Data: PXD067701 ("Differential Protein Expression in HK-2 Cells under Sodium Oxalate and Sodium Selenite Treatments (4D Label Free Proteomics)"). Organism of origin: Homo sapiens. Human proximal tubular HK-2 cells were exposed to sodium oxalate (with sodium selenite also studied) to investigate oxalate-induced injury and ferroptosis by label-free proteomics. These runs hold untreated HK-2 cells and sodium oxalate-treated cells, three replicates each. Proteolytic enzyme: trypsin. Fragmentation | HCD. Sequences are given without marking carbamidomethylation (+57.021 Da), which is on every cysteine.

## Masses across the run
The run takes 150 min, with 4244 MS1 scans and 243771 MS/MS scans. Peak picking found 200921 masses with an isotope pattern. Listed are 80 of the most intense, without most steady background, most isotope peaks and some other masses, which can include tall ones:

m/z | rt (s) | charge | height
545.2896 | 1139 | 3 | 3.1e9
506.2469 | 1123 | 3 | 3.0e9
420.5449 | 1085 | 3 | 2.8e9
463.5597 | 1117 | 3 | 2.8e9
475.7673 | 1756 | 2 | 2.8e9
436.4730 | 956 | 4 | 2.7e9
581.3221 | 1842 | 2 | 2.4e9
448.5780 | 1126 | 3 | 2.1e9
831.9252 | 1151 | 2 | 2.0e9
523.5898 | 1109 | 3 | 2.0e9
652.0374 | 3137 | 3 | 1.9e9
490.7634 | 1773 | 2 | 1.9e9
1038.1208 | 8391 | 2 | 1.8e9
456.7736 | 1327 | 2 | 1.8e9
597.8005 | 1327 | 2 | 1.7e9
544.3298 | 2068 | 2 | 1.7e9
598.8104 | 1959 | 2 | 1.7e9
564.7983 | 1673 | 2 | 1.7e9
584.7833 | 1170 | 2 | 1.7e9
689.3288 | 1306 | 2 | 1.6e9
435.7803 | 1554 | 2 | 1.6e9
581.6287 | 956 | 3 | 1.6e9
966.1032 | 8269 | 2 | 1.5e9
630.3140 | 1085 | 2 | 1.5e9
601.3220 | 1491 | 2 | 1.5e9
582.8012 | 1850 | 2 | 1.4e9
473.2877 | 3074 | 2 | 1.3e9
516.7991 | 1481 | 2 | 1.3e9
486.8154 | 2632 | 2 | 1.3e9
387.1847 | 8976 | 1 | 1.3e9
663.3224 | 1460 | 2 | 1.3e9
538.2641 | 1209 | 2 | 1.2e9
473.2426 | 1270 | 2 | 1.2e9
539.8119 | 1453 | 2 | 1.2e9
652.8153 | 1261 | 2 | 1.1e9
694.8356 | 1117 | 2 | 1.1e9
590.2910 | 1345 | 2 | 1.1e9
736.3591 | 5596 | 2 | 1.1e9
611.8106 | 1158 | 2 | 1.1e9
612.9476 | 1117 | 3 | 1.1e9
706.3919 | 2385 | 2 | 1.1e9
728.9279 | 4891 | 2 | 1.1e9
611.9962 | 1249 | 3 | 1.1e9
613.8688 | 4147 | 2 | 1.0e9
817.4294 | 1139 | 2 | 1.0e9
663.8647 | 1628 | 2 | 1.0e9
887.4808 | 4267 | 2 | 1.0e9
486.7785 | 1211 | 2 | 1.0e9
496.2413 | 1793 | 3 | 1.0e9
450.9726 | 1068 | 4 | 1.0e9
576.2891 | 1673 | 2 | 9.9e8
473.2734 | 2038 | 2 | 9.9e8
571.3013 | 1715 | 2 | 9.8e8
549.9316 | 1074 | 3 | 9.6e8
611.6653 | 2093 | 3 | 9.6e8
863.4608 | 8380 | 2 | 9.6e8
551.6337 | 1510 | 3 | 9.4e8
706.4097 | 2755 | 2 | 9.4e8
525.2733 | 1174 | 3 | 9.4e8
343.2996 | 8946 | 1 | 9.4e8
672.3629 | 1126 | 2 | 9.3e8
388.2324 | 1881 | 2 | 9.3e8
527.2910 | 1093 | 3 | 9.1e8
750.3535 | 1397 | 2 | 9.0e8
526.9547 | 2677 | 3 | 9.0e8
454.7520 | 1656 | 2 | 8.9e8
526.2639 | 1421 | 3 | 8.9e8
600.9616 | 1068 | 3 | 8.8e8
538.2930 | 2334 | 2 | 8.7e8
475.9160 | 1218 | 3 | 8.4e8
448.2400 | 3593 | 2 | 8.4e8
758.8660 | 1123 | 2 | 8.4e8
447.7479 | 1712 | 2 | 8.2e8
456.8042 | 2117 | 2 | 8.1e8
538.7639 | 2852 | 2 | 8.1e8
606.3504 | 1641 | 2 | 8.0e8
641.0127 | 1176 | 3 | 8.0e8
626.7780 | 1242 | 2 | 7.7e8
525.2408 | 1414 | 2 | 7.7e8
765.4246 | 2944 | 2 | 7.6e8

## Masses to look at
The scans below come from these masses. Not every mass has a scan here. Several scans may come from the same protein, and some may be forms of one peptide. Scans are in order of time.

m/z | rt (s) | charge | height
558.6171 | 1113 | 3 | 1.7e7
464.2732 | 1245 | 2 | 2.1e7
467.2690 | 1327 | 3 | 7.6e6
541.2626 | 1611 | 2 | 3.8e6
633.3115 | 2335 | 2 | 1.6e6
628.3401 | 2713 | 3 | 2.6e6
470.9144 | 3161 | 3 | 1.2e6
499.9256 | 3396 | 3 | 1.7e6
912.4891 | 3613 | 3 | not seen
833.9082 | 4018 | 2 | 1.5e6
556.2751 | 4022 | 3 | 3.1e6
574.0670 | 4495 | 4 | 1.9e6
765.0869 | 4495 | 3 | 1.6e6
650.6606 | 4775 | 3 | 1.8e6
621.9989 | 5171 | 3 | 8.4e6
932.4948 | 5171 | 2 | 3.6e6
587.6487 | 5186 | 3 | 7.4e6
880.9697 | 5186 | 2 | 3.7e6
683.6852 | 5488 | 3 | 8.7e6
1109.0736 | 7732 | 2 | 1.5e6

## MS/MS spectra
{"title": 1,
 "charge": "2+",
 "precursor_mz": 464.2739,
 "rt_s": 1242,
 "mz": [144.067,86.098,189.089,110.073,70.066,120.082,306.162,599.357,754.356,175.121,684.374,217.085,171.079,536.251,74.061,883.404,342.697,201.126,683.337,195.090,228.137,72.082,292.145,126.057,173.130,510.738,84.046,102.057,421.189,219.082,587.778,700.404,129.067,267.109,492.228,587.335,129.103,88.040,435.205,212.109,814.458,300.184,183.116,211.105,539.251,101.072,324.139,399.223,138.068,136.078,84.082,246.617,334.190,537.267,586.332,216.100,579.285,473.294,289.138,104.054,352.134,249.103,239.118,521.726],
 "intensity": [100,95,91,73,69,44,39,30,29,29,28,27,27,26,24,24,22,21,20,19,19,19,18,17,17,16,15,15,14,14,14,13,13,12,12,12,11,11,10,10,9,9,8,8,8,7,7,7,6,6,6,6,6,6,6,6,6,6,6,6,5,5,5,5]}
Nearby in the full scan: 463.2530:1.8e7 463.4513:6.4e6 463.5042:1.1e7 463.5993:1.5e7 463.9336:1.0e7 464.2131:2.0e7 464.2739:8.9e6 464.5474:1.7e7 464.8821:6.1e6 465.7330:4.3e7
Assignments:
175.121 → y1 +R
599.357 → y5
300.184 → y5 2+
700.404 → y6 +T
814.458 → y7 +N
228.137 → b2 +IN
537.267 → b5-H2O
70.066 → imm P
72.082 → imm V
74.061 → imm T
84.046 → imm E-H2O
86.098 → imm L/I
102.057 → imm E
Interpretation: INTPEVVR 0.60
Protein: EH domain-containing protein 1 (EHD1, Q9H4M9), if the peptide is right

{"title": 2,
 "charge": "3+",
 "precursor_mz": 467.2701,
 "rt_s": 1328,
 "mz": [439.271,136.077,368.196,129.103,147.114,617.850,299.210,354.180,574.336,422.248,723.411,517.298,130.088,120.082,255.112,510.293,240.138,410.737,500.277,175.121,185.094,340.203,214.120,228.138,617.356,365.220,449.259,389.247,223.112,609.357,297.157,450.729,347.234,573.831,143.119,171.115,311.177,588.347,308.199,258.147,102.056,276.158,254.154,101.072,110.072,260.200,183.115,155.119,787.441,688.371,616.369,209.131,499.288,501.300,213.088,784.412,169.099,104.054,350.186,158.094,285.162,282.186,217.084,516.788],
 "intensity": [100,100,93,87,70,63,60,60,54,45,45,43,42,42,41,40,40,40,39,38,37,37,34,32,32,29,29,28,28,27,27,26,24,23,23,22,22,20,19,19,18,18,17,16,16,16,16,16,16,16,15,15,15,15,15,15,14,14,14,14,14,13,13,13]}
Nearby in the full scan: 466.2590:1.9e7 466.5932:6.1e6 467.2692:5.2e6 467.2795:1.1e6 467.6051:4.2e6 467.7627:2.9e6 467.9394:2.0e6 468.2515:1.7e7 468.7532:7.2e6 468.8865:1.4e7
Assignments:
147.114 → y1 +K
276.158 → y2 +E
389.247 → y3 +L
517.298 → y4 +Q
616.369 → y5 +V
787.441 → y7 +GN
500.277 → b4
784.412 → b7 +IGN
129.103 → y1-H2O
130.088 → y1-NH3
258.147 → y2-H2O
499.288 → y4-H2O
101.072 → imm Q
102.056 → imm E
Interpretation: LKEEIGNVQLEK 0.99
Protein: Kinectin (KTN1, Q86UP2)

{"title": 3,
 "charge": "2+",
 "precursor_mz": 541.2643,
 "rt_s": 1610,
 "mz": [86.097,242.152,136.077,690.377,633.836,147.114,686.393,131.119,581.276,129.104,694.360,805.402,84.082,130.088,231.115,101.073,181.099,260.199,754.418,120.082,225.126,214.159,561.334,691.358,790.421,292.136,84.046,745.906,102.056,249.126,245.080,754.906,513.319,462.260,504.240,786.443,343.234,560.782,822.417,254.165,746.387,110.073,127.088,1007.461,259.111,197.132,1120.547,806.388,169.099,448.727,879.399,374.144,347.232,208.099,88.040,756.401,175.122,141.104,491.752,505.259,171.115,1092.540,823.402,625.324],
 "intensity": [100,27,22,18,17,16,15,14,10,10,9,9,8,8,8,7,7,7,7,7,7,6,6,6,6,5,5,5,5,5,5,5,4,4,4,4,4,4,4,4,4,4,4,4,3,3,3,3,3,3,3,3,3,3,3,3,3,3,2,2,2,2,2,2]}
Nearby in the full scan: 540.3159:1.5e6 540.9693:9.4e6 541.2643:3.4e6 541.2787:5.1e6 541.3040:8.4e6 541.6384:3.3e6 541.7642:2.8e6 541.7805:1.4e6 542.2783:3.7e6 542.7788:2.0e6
Assignments:
147.114 → y1 +K
260.199 → y2 +L
347.232 → y3 +S
462.260 → y4 +D
561.334 → y5 +V
690.377 → y6 +E
805.402 → y7 +D
129.104 → y1-H2O
130.088 → y1-NH3
259.111 → b2-H2O
102.056 → a1
249.126 → a2
84.046 → imm E-H2O
84.082 → imm K-NH3
86.097 → imm L/I
88.040 → imm D
120.082 → imm F
Interpretation: EFDEVDSLK 0.99
Protein: Eukaryotic translation initiation factor 4H (EIF4H, Q15056)

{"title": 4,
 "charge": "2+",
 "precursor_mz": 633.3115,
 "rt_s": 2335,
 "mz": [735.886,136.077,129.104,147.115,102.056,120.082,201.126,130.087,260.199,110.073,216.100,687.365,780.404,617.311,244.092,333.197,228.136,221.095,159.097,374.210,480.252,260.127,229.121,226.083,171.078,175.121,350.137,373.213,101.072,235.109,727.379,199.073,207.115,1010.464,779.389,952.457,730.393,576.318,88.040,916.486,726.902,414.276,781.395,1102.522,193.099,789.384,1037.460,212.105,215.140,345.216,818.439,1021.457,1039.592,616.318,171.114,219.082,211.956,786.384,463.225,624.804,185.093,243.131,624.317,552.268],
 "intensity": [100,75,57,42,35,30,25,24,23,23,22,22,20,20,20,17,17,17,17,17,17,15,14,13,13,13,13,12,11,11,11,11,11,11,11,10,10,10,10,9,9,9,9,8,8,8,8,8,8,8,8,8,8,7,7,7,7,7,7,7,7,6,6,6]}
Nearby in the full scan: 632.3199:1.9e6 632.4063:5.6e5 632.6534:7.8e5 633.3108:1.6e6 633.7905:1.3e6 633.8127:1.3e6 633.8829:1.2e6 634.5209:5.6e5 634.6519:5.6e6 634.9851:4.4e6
Assignments:
147.115 → y1 +K
480.252 → y4 +GFE
617.311 → y5 +H
730.393 → y6 +L
916.486 → y7 +W
221.095 → b2 +YG
350.137 → b3 +E
129.104 → y1-H2O
130.087 → y1-NH3
463.225 → y4-NH3
193.099 → a2
624.804 → precursor-NH3 2+
102.056 → imm E
110.073 → imm H
120.082 → imm F
136.077 → imm Y
Interpretation: YGEWLHGFEK 0.99
Protein: Kinectin (KTN1, Q86UP2)

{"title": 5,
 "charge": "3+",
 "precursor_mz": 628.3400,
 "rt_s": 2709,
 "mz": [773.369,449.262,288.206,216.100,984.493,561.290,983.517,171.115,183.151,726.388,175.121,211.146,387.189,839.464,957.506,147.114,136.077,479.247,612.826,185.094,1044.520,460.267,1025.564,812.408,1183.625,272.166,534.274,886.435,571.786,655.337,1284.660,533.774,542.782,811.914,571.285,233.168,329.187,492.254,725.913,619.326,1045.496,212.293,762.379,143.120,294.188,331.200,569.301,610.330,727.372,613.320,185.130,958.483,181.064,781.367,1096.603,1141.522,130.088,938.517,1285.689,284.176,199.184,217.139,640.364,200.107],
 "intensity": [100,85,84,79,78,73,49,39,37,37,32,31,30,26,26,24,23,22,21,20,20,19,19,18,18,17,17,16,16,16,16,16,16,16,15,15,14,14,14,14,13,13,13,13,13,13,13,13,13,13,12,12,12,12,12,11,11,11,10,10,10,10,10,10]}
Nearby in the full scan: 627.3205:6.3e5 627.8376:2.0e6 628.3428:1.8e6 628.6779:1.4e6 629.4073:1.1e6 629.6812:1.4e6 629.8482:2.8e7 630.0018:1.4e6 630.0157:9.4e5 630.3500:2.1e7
Assignments:
147.114 → y1 +K
284.176 → y2 +H
655.337 → y5 +EEL
726.388 → y6 +A
839.464 → y7 +L
938.517 → y8 +V
1025.564 → y9 +S
1096.603 → y10 +A
1183.625 → y11 +S
1284.660 → y12 +T
216.100 → b2 +SQ
329.187 → b3 +I
1044.520 → b11
130.088 → y1-NH3
Interpretation: SQIAAQTSASVLAEELHK 0.99
Protein: Kinectin (KTN1, Q86UP2)

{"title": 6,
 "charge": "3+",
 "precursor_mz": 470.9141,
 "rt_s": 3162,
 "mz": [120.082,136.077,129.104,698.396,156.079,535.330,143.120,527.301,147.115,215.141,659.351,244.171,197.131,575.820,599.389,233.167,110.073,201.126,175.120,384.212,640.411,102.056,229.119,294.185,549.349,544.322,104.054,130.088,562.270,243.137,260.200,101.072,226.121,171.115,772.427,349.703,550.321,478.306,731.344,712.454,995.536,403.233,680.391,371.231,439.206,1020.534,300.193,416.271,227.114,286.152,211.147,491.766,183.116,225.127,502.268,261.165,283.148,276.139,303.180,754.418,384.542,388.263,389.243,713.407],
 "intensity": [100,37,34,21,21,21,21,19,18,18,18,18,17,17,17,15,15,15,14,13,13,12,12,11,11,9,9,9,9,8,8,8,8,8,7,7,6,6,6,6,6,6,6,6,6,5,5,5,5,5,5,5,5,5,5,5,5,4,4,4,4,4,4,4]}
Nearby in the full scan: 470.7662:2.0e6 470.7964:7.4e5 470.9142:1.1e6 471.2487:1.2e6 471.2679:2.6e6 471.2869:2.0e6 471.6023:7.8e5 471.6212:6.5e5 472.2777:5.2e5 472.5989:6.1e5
Assignments:
147.115 → y1 +K
294.185 → y2 +F
478.306 → y4 +AL
549.349 → y5 +A
680.391 → y6 +M
1020.534 → y9 +PDQ
731.344 → b6
129.104 → y1-H2O
130.088 → y1-NH3
101.072 → imm Q
104.054 → imm M
120.082 → imm F
Interpretation: FDKPDQMAALFK 0.95
Protein: Nck-associated protein 1 (NCKAP1, Q9Y2A7)

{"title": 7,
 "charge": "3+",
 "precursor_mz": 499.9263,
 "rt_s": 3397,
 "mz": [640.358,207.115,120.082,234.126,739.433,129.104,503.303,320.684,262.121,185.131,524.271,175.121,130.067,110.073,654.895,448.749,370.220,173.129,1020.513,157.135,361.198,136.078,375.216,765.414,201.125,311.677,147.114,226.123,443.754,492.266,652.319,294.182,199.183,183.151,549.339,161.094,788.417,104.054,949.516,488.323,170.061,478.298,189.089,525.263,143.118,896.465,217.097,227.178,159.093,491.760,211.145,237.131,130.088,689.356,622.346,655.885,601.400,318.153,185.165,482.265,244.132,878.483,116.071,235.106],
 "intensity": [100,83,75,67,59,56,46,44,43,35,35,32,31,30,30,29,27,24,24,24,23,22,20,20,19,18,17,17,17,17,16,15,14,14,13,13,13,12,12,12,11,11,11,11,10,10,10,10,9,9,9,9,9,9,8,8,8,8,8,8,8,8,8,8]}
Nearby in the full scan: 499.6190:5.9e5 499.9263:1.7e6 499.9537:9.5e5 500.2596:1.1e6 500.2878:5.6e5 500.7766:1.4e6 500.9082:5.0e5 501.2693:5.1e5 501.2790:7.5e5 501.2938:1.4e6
Compared with scan 6, this peptide measures about 87.04 Da heavier. Recurring here: that scan's y1, y2, y4, y5 and y9.
Assignments:
147.114 → y1 +K
294.182 → y2 +F
478.298 → y4 +AL
549.339 → y5 +A
1020.513 → y9
235.106 → b2 +SF
130.088 → y1-NH3
217.097 → b2-H2O
207.115 → a2
104.054 → imm M
120.082 → imm F
Interpretation: SFDKPDQMAALFK 0.85
Protein: Nck-associated protein 1 (NCKAP1, Q9Y2A7)

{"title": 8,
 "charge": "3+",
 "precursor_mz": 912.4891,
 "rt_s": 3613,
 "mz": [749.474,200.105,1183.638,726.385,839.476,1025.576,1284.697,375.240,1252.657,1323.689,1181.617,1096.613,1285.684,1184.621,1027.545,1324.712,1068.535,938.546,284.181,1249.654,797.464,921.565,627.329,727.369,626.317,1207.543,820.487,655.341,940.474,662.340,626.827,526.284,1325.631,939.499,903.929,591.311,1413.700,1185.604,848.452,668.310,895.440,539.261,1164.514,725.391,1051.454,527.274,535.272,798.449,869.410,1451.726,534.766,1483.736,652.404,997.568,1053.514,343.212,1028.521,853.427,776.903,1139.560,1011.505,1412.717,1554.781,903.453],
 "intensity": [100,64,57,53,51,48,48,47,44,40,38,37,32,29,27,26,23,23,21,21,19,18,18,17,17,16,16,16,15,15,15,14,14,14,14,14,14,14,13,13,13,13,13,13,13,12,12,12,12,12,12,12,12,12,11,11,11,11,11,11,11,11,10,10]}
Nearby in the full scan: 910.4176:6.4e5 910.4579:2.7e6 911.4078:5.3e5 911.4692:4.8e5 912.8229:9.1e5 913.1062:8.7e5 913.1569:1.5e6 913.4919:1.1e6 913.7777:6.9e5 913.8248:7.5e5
Compared with scan 5, this peptide measures about 852.45 Da heavier. The peaks in common include scan 5's y5, y6, y7, y9, y10 and y11. Moved by the same mass: scan 5's b2 to 1068.535 (b9 here), b3 to 1181.617 (b10 here).
Assignments:
655.341 → y5
726.385 → y6 +A
839.476 → y7 +L
938.546 → y8 +V
1025.576 → y9 +S
1096.613 → y10 +A
1183.638 → y11 +S
1284.697 → y12 +T
1412.717 → y13 +Q
200.105 → b2 +AQ
853.427 → b7
940.474 → b8 +S
1068.535 → b9 +Q
534.766 → b9 2+
1181.617 → b10 +I
591.311 → b10 2+
1252.657 → b11 +A
626.827 → b11 2+
1323.689 → b12 +A
662.340 → b12 2+
1451.726 → b13 +Q
776.903 → b14 2+ +T
1139.560 → y21-NH3 2+
535.272 → b9 2+ isotope
627.329 → b11 2+ isotope
Interpretation: AQIQQFHSQIAAQTSASVLAEELHK 0.99
Protein: Kinectin (KTN1, Q86UP2)

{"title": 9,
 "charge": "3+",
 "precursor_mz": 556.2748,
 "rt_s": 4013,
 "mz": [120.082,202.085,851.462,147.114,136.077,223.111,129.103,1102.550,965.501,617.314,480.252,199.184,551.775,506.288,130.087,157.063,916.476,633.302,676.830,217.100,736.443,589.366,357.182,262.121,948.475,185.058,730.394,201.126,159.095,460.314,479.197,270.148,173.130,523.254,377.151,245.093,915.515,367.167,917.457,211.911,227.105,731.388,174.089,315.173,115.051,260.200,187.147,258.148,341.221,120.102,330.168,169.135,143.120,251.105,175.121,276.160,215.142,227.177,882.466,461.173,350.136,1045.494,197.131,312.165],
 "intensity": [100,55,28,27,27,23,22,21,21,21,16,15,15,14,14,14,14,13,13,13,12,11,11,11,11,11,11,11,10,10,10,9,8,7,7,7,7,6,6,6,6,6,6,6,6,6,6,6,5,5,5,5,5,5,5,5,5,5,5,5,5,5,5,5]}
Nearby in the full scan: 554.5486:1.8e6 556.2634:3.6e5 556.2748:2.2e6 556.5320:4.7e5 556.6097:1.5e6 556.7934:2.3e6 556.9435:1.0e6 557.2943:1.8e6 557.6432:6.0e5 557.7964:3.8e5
Against scan 4, this peptide measures about 401.19 Da heavier. The peaks in common include scan 4's y1, y4, y5, y6 and y7.
Assignments:
147.114 → y1 +K
276.160 → y2 +E
480.252 → y4 +GF
617.314 → y5 +H
730.394 → y6 +L
916.476 → y7 +W
1045.494 → y8 +E
523.254 → y8 2+
1102.550 → y9 +G
551.775 → y9 2+
633.302 → y10 2+ +Y
676.830 → y11 2+ +S
202.085 → b2 +SN
315.173 → b3 +L
129.103 → y1-H2O
130.087 → y1-NH3
258.148 → y2-H2O
357.182 → y6-NH3 2+
185.058 → b2-NH3
174.089 → a2
173.130 → internal-LS-CO
201.126 → internal-LS
223.111 → internal-SY-CO
251.105 → internal-SY
350.136 → internal-YGE
120.082 → imm F
136.077 → imm Y
159.095 → imm W
Interpretation: SNLSYGEWLHGFEK 0.99
Protein: Kinectin (KTN1, Q86UP2)

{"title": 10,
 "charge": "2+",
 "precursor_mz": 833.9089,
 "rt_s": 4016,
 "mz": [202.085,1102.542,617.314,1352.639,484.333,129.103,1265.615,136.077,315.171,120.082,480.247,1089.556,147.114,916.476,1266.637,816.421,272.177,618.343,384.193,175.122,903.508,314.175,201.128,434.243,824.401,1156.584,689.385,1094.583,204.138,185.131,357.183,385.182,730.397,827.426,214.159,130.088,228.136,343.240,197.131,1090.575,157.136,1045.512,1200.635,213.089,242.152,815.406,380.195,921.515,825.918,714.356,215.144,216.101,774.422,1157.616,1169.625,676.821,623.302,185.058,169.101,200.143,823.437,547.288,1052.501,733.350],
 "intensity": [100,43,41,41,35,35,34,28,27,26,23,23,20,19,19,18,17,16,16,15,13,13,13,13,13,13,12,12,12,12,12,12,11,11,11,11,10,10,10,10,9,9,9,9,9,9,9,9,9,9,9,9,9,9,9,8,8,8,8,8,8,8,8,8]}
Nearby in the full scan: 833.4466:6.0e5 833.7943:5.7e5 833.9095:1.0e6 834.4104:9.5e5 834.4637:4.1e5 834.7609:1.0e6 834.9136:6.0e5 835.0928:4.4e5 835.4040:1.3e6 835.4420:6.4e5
The same neutral mass as scan 9, at another charge and at about the same time. The peaks in common include that scan's y1, y4, y5, y6, y7, y8, y9 and y11 2+.
Assignments:
147.114 → y1 +K
480.247 → y4 +GFE
617.314 → y5 +H
730.397 → y6 +L
916.476 → y7 +W
1045.512 → y8 +E
1102.542 → y9 +G
1265.615 → y10 +Y
1352.639 → y11 +S
676.821 → y11 2+
202.085 → b2 +SN
315.171 → b3 +L
129.103 → y1-H2O
130.088 → y1-NH3
185.058 → b2-NH3
384.193 → b4-H2O
385.182 → b4-NH3
200.143 → internal-NL-CO
201.128 → internal-LS
228.136 → internal-NL
120.082 → imm F
136.077 → imm Y
Interpretation: SNLSYGEWLHGFEK 0.99
Protein: Kinectin (KTN1, Q86UP2)

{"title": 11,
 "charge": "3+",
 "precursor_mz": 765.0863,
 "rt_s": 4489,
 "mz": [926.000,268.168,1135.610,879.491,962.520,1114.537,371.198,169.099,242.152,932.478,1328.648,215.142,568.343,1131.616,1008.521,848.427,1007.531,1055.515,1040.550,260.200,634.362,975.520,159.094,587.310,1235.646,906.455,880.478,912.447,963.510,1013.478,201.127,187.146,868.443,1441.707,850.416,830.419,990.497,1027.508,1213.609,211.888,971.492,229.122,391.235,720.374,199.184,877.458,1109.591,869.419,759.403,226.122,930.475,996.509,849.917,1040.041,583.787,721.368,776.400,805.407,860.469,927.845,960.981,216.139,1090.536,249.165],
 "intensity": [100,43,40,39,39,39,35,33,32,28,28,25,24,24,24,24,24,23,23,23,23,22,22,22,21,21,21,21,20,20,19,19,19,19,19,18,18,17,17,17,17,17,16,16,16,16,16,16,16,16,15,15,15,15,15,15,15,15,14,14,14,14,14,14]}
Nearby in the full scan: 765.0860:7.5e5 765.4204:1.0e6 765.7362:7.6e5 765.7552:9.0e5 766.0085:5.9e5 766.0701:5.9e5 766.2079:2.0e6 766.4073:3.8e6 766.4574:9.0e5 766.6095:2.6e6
Assignments:
260.200 → y2 +LK
187.146 → y3 2+ +L
879.491 → y7
1007.531 → y8 +Q
1235.646 → y10 +DI
932.478 → y15 2+
996.509 → y16 2+ +K
1040.041 → y17 2+ +S
215.142 → b2 +LT
930.475 → b8
587.310 → b10 2+ +KD
830.419 → b14 2+
960.981 → b16 2+ +NF
990.497 → y8-NH3
1040.550 → b9-H2O
1008.521 → b17-H2O 2+
759.403 → precursor-NH3 3+
Interpretation: LTSKEEELKDIQNMNFLLK 0.99
Protein: Kinectin (KTN1, Q86UP2)

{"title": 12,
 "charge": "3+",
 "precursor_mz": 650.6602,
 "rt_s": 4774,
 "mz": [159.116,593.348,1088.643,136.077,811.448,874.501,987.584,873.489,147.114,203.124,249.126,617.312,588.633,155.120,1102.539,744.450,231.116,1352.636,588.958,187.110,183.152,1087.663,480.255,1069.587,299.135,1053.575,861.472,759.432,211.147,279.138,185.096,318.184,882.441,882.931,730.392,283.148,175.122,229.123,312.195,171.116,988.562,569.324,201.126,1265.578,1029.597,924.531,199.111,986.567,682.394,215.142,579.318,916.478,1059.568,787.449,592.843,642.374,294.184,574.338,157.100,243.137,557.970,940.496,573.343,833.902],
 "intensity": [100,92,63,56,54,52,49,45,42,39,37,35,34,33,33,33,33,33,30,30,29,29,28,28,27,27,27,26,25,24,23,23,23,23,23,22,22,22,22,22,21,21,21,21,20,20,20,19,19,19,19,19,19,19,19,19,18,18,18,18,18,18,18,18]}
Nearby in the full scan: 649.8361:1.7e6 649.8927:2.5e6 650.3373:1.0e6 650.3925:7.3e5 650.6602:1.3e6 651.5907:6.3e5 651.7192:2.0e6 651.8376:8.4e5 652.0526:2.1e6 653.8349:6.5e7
Against scan 10, this peptide measures about 283.16 Da heavier. Recurring here: that scan's y1, y4, y5, y6, y7, y9 and y11.
Assignments:
147.114 → y1 +K
480.255 → y4 +GFE
617.312 → y5 +H
730.392 → y6 +L
916.478 → y7 +W
1102.539 → y9 +GE
1352.636 → y11 +SY
833.902 → y14 2+ +SNL
882.441 → y15 2+ +P
187.110 → b2 +SV
159.116 → a2
299.135 → internal-PSN
136.077 → imm Y
Interpretation: SVPSNLSYGEWLHGFEK 0.99
Protein: Kinectin (KTN1, Q86UP2)

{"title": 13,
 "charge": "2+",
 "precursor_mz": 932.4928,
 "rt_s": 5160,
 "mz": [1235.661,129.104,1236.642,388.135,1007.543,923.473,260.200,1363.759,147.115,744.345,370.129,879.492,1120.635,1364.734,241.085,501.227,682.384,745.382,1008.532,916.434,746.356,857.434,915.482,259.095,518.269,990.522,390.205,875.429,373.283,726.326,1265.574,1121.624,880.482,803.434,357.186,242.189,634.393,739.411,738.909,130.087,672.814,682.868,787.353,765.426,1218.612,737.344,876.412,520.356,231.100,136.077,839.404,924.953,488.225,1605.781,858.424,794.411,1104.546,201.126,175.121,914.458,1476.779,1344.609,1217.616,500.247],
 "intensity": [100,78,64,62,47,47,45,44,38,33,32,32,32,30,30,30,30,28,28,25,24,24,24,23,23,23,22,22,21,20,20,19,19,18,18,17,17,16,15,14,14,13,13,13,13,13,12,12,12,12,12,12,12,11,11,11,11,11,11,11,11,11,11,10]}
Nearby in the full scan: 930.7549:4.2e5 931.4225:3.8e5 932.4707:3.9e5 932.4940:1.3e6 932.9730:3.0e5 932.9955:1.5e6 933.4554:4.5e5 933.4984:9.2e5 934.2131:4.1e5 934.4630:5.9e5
Compared with scan 11, this peptide measures about 429.27 Da lighter. Recurring here: scan 11's y2, y7, y8 and y10. Shifted by that mass, divided by the ion's charge: scan 11's b16 2+ to 746.356 (b12 2+ here).
Assignments:
147.115 → y1 +K
260.200 → y2 +L
373.283 → y3 +L
520.356 → y4 +F
634.393 → y5 +N
765.426 → y6 +M
879.492 → y7 +N
1007.543 → y8 +Q
1120.635 → y9 +I
1235.661 → y10 +D
1363.759 → y11 +K
682.384 → y11 2+
738.909 → y12 2+ +L
803.434 → y13 2+ +E
259.095 → b2 +EE
388.135 → b3 +E
501.227 → b4 +L
744.345 → b6 +KD
857.434 → b7 +I
1344.609 → b11
672.814 → b11 2+
746.356 → b12 2+ +F
129.104 → y1-H2O
130.087 → y1-NH3
242.189 → y2-H2O
990.522 → y8-NH3
1217.616 → y10-H2O
1218.612 → y10-NH3
241.085 → b2-H2O
370.129 → b3-H2O
726.326 → b6-H2O
839.404 → b7-H2O
737.344 → b12-H2O 2+
231.100 → a2
923.473 → precursor-H2O 2+
739.411 → y12 2+ isotope
Interpretation: EEELKDIQNMNFLLK 0.99
Protein: Kinectin (KTN1, Q86UP2)

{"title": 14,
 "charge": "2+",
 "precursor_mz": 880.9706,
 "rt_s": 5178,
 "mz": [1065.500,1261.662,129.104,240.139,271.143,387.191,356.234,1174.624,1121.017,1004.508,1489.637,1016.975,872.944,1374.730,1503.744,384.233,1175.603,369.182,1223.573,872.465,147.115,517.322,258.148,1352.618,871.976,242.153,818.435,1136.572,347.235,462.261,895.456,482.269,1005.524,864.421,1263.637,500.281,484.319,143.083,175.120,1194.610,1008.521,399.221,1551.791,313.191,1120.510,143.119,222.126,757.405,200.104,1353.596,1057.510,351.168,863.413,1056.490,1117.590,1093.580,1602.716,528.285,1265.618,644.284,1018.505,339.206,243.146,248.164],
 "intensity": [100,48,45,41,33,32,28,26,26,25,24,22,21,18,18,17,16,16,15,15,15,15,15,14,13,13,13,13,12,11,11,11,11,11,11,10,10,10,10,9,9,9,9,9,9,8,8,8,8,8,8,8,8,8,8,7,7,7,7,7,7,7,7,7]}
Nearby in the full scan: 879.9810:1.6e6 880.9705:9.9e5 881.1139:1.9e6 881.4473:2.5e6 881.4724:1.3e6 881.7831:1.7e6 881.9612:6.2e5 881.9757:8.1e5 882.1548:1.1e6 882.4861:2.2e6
Assignments:
147.115 → y1 +K
347.235 → y3 +SL
462.261 → y4 +D
818.435 → y7 +NEL
1004.508 → y8 +W
1117.590 → y9 +L
1174.624 → y10 +G
1261.662 → y11 +S
1374.730 → y12 +I
258.148 → b2 +EK
387.191 → b3 +E
500.281 → b4 +I
757.405 → b7 +SGL
129.104 → y1-H2O
240.139 → b2-H2O
369.182 → b3-H2O
482.269 → b4-H2O
871.976 → precursor-H2O 2+
872.465 → precursor-NH3 2+
Interpretation: EKEISGLWNELDSLK 0.99
Protein: Kinectin (KTN1, Q86UP2)

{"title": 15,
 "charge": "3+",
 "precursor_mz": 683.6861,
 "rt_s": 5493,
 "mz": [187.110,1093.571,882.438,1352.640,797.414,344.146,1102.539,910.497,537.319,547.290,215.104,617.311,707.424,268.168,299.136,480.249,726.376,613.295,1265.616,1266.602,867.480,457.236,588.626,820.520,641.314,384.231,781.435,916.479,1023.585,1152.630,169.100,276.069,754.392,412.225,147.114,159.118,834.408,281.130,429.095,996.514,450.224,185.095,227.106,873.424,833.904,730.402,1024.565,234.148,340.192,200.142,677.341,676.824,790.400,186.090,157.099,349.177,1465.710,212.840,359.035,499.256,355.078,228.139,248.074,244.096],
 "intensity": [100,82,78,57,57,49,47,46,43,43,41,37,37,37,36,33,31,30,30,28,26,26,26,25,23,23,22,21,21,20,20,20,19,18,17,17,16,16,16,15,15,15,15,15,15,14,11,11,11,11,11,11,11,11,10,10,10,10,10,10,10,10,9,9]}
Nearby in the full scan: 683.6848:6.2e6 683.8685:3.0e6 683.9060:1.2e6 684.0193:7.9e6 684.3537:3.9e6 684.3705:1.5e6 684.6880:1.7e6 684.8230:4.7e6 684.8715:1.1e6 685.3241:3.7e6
Compared with scan 12, the neutral mass is about 99.08 Da heavier. Shared peaks include that scan's y4, y5, y6, y7, y9, y11, y14 2+ and y15 2+.
Assignments:
147.114 → y1 +K
480.249 → y4 +GFE
617.311 → y5 +H
730.402 → y6 +L
916.479 → y7 +W
1102.539 → y9 +GE
1265.616 → y10 +Y
1352.640 → y11 +S
676.824 → y11 2+
1465.710 → y12 +L
790.400 → y13 2+ +N
833.904 → y14 2+ +S
882.438 → y15 2+ +P
588.626 → y15 3+
187.110 → b2 +VS
450.224 → y7-NH3 2+
873.424 → y15-H2O 2+
169.100 → b2-H2O
268.168 → b3-H2O
159.118 → a2
281.130 → internal-PSN-H2O
299.136 → internal-PSN
412.225 → internal-PSNL
499.256 → internal-PSNLS
834.408 → y14 2+ isotope
Interpretation: VSVPSNLSYGEWLHGFEK 0.99
Protein: Kinectin (KTN1, Q86UP2)

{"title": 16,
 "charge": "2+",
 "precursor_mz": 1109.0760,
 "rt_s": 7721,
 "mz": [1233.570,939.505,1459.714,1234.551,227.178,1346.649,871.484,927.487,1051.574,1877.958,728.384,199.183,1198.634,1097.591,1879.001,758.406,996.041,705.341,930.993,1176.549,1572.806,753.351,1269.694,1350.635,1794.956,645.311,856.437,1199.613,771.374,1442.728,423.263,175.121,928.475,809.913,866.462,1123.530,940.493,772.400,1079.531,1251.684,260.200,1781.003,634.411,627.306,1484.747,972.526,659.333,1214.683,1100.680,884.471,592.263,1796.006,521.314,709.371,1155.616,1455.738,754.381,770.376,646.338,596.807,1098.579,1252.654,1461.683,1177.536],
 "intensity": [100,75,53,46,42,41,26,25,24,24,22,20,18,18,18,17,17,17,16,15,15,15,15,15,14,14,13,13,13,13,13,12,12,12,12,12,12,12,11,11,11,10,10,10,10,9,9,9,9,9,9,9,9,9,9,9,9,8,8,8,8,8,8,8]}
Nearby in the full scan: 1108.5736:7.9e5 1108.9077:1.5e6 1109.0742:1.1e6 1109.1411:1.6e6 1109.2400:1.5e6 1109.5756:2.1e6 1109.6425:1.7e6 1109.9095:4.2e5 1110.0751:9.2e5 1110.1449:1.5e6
Assignments:
175.121 → y1 +R
592.263 → y5
705.341 → y6 +L
1176.549 → y10
1233.570 → y11 +G
1346.649 → y12 +I
1459.714 → y13 +L
1572.806 → y14 +I
645.311 → b6
758.406 → b7 +I
871.484 → b8 +L
1155.616 → b11 +IGN
1442.728 → y13-NH3
627.306 → b6-H2O
Interpretation: VTSEDLILIGNELDLACGER 0.90
Protein: Large ribosomal subunit protein bL21m (MRPL21, Q7Z2W9)

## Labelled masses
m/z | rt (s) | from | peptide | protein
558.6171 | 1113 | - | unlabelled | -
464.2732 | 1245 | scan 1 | INTPEVVR (uncertain) | EHD1, if the peptide is right
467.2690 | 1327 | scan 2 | LKEEIGNVQLEK | KTN1
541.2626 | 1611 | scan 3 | EFDEVDSLK | EIF4H
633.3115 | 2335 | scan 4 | YGEWLHGFEK | KTN1
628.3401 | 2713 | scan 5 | SQIAAQTSASVLAEELHK | KTN1
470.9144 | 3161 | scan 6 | FDKPDQMAALFK | NCKAP1
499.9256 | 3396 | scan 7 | SFDKPDQMAALFK | NCKAP1
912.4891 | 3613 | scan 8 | AQIQQFHSQIAAQTSASVLAEELHK | KTN1
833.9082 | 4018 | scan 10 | SNLSYGEWLHGFEK | KTN1
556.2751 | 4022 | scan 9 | SNLSYGEWLHGFEK | KTN1
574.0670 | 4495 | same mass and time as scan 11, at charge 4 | LTSKEEELKDIQNMNFLLK | KTN1
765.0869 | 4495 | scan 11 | LTSKEEELKDIQNMNFLLK | KTN1
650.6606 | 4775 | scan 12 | SVPSNLSYGEWLHGFEK | KTN1
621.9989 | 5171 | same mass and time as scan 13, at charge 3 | EEELKDIQNMNFLLK | KTN1
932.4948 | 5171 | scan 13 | EEELKDIQNMNFLLK | KTN1
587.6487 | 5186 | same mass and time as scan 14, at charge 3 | EKEISGLWNELDSLK | KTN1
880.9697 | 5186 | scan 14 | EKEISGLWNELDSLK | KTN1
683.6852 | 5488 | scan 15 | VSVPSNLSYGEWLHGFEK | KTN1
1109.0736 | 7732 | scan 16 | VTSEDLILIGNELDLACGER | MRPL21

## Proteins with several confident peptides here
- Scans 2, 4, 5, 8, 9, 10, 11, 12, 13, 14 and 15: 10 peptides of Kinectin (KTN1, Q86UP2). These scans cover residues 583-607, 630-648, 841-852, 1005-1019 and 1083-1100 of its 1357 residues.
- Scans 6 and 7: 2 peptides of Nck-associated protein 1 (NCKAP1, Q9Y2A7). These scans cover residues 883-895 of its 1128 residues.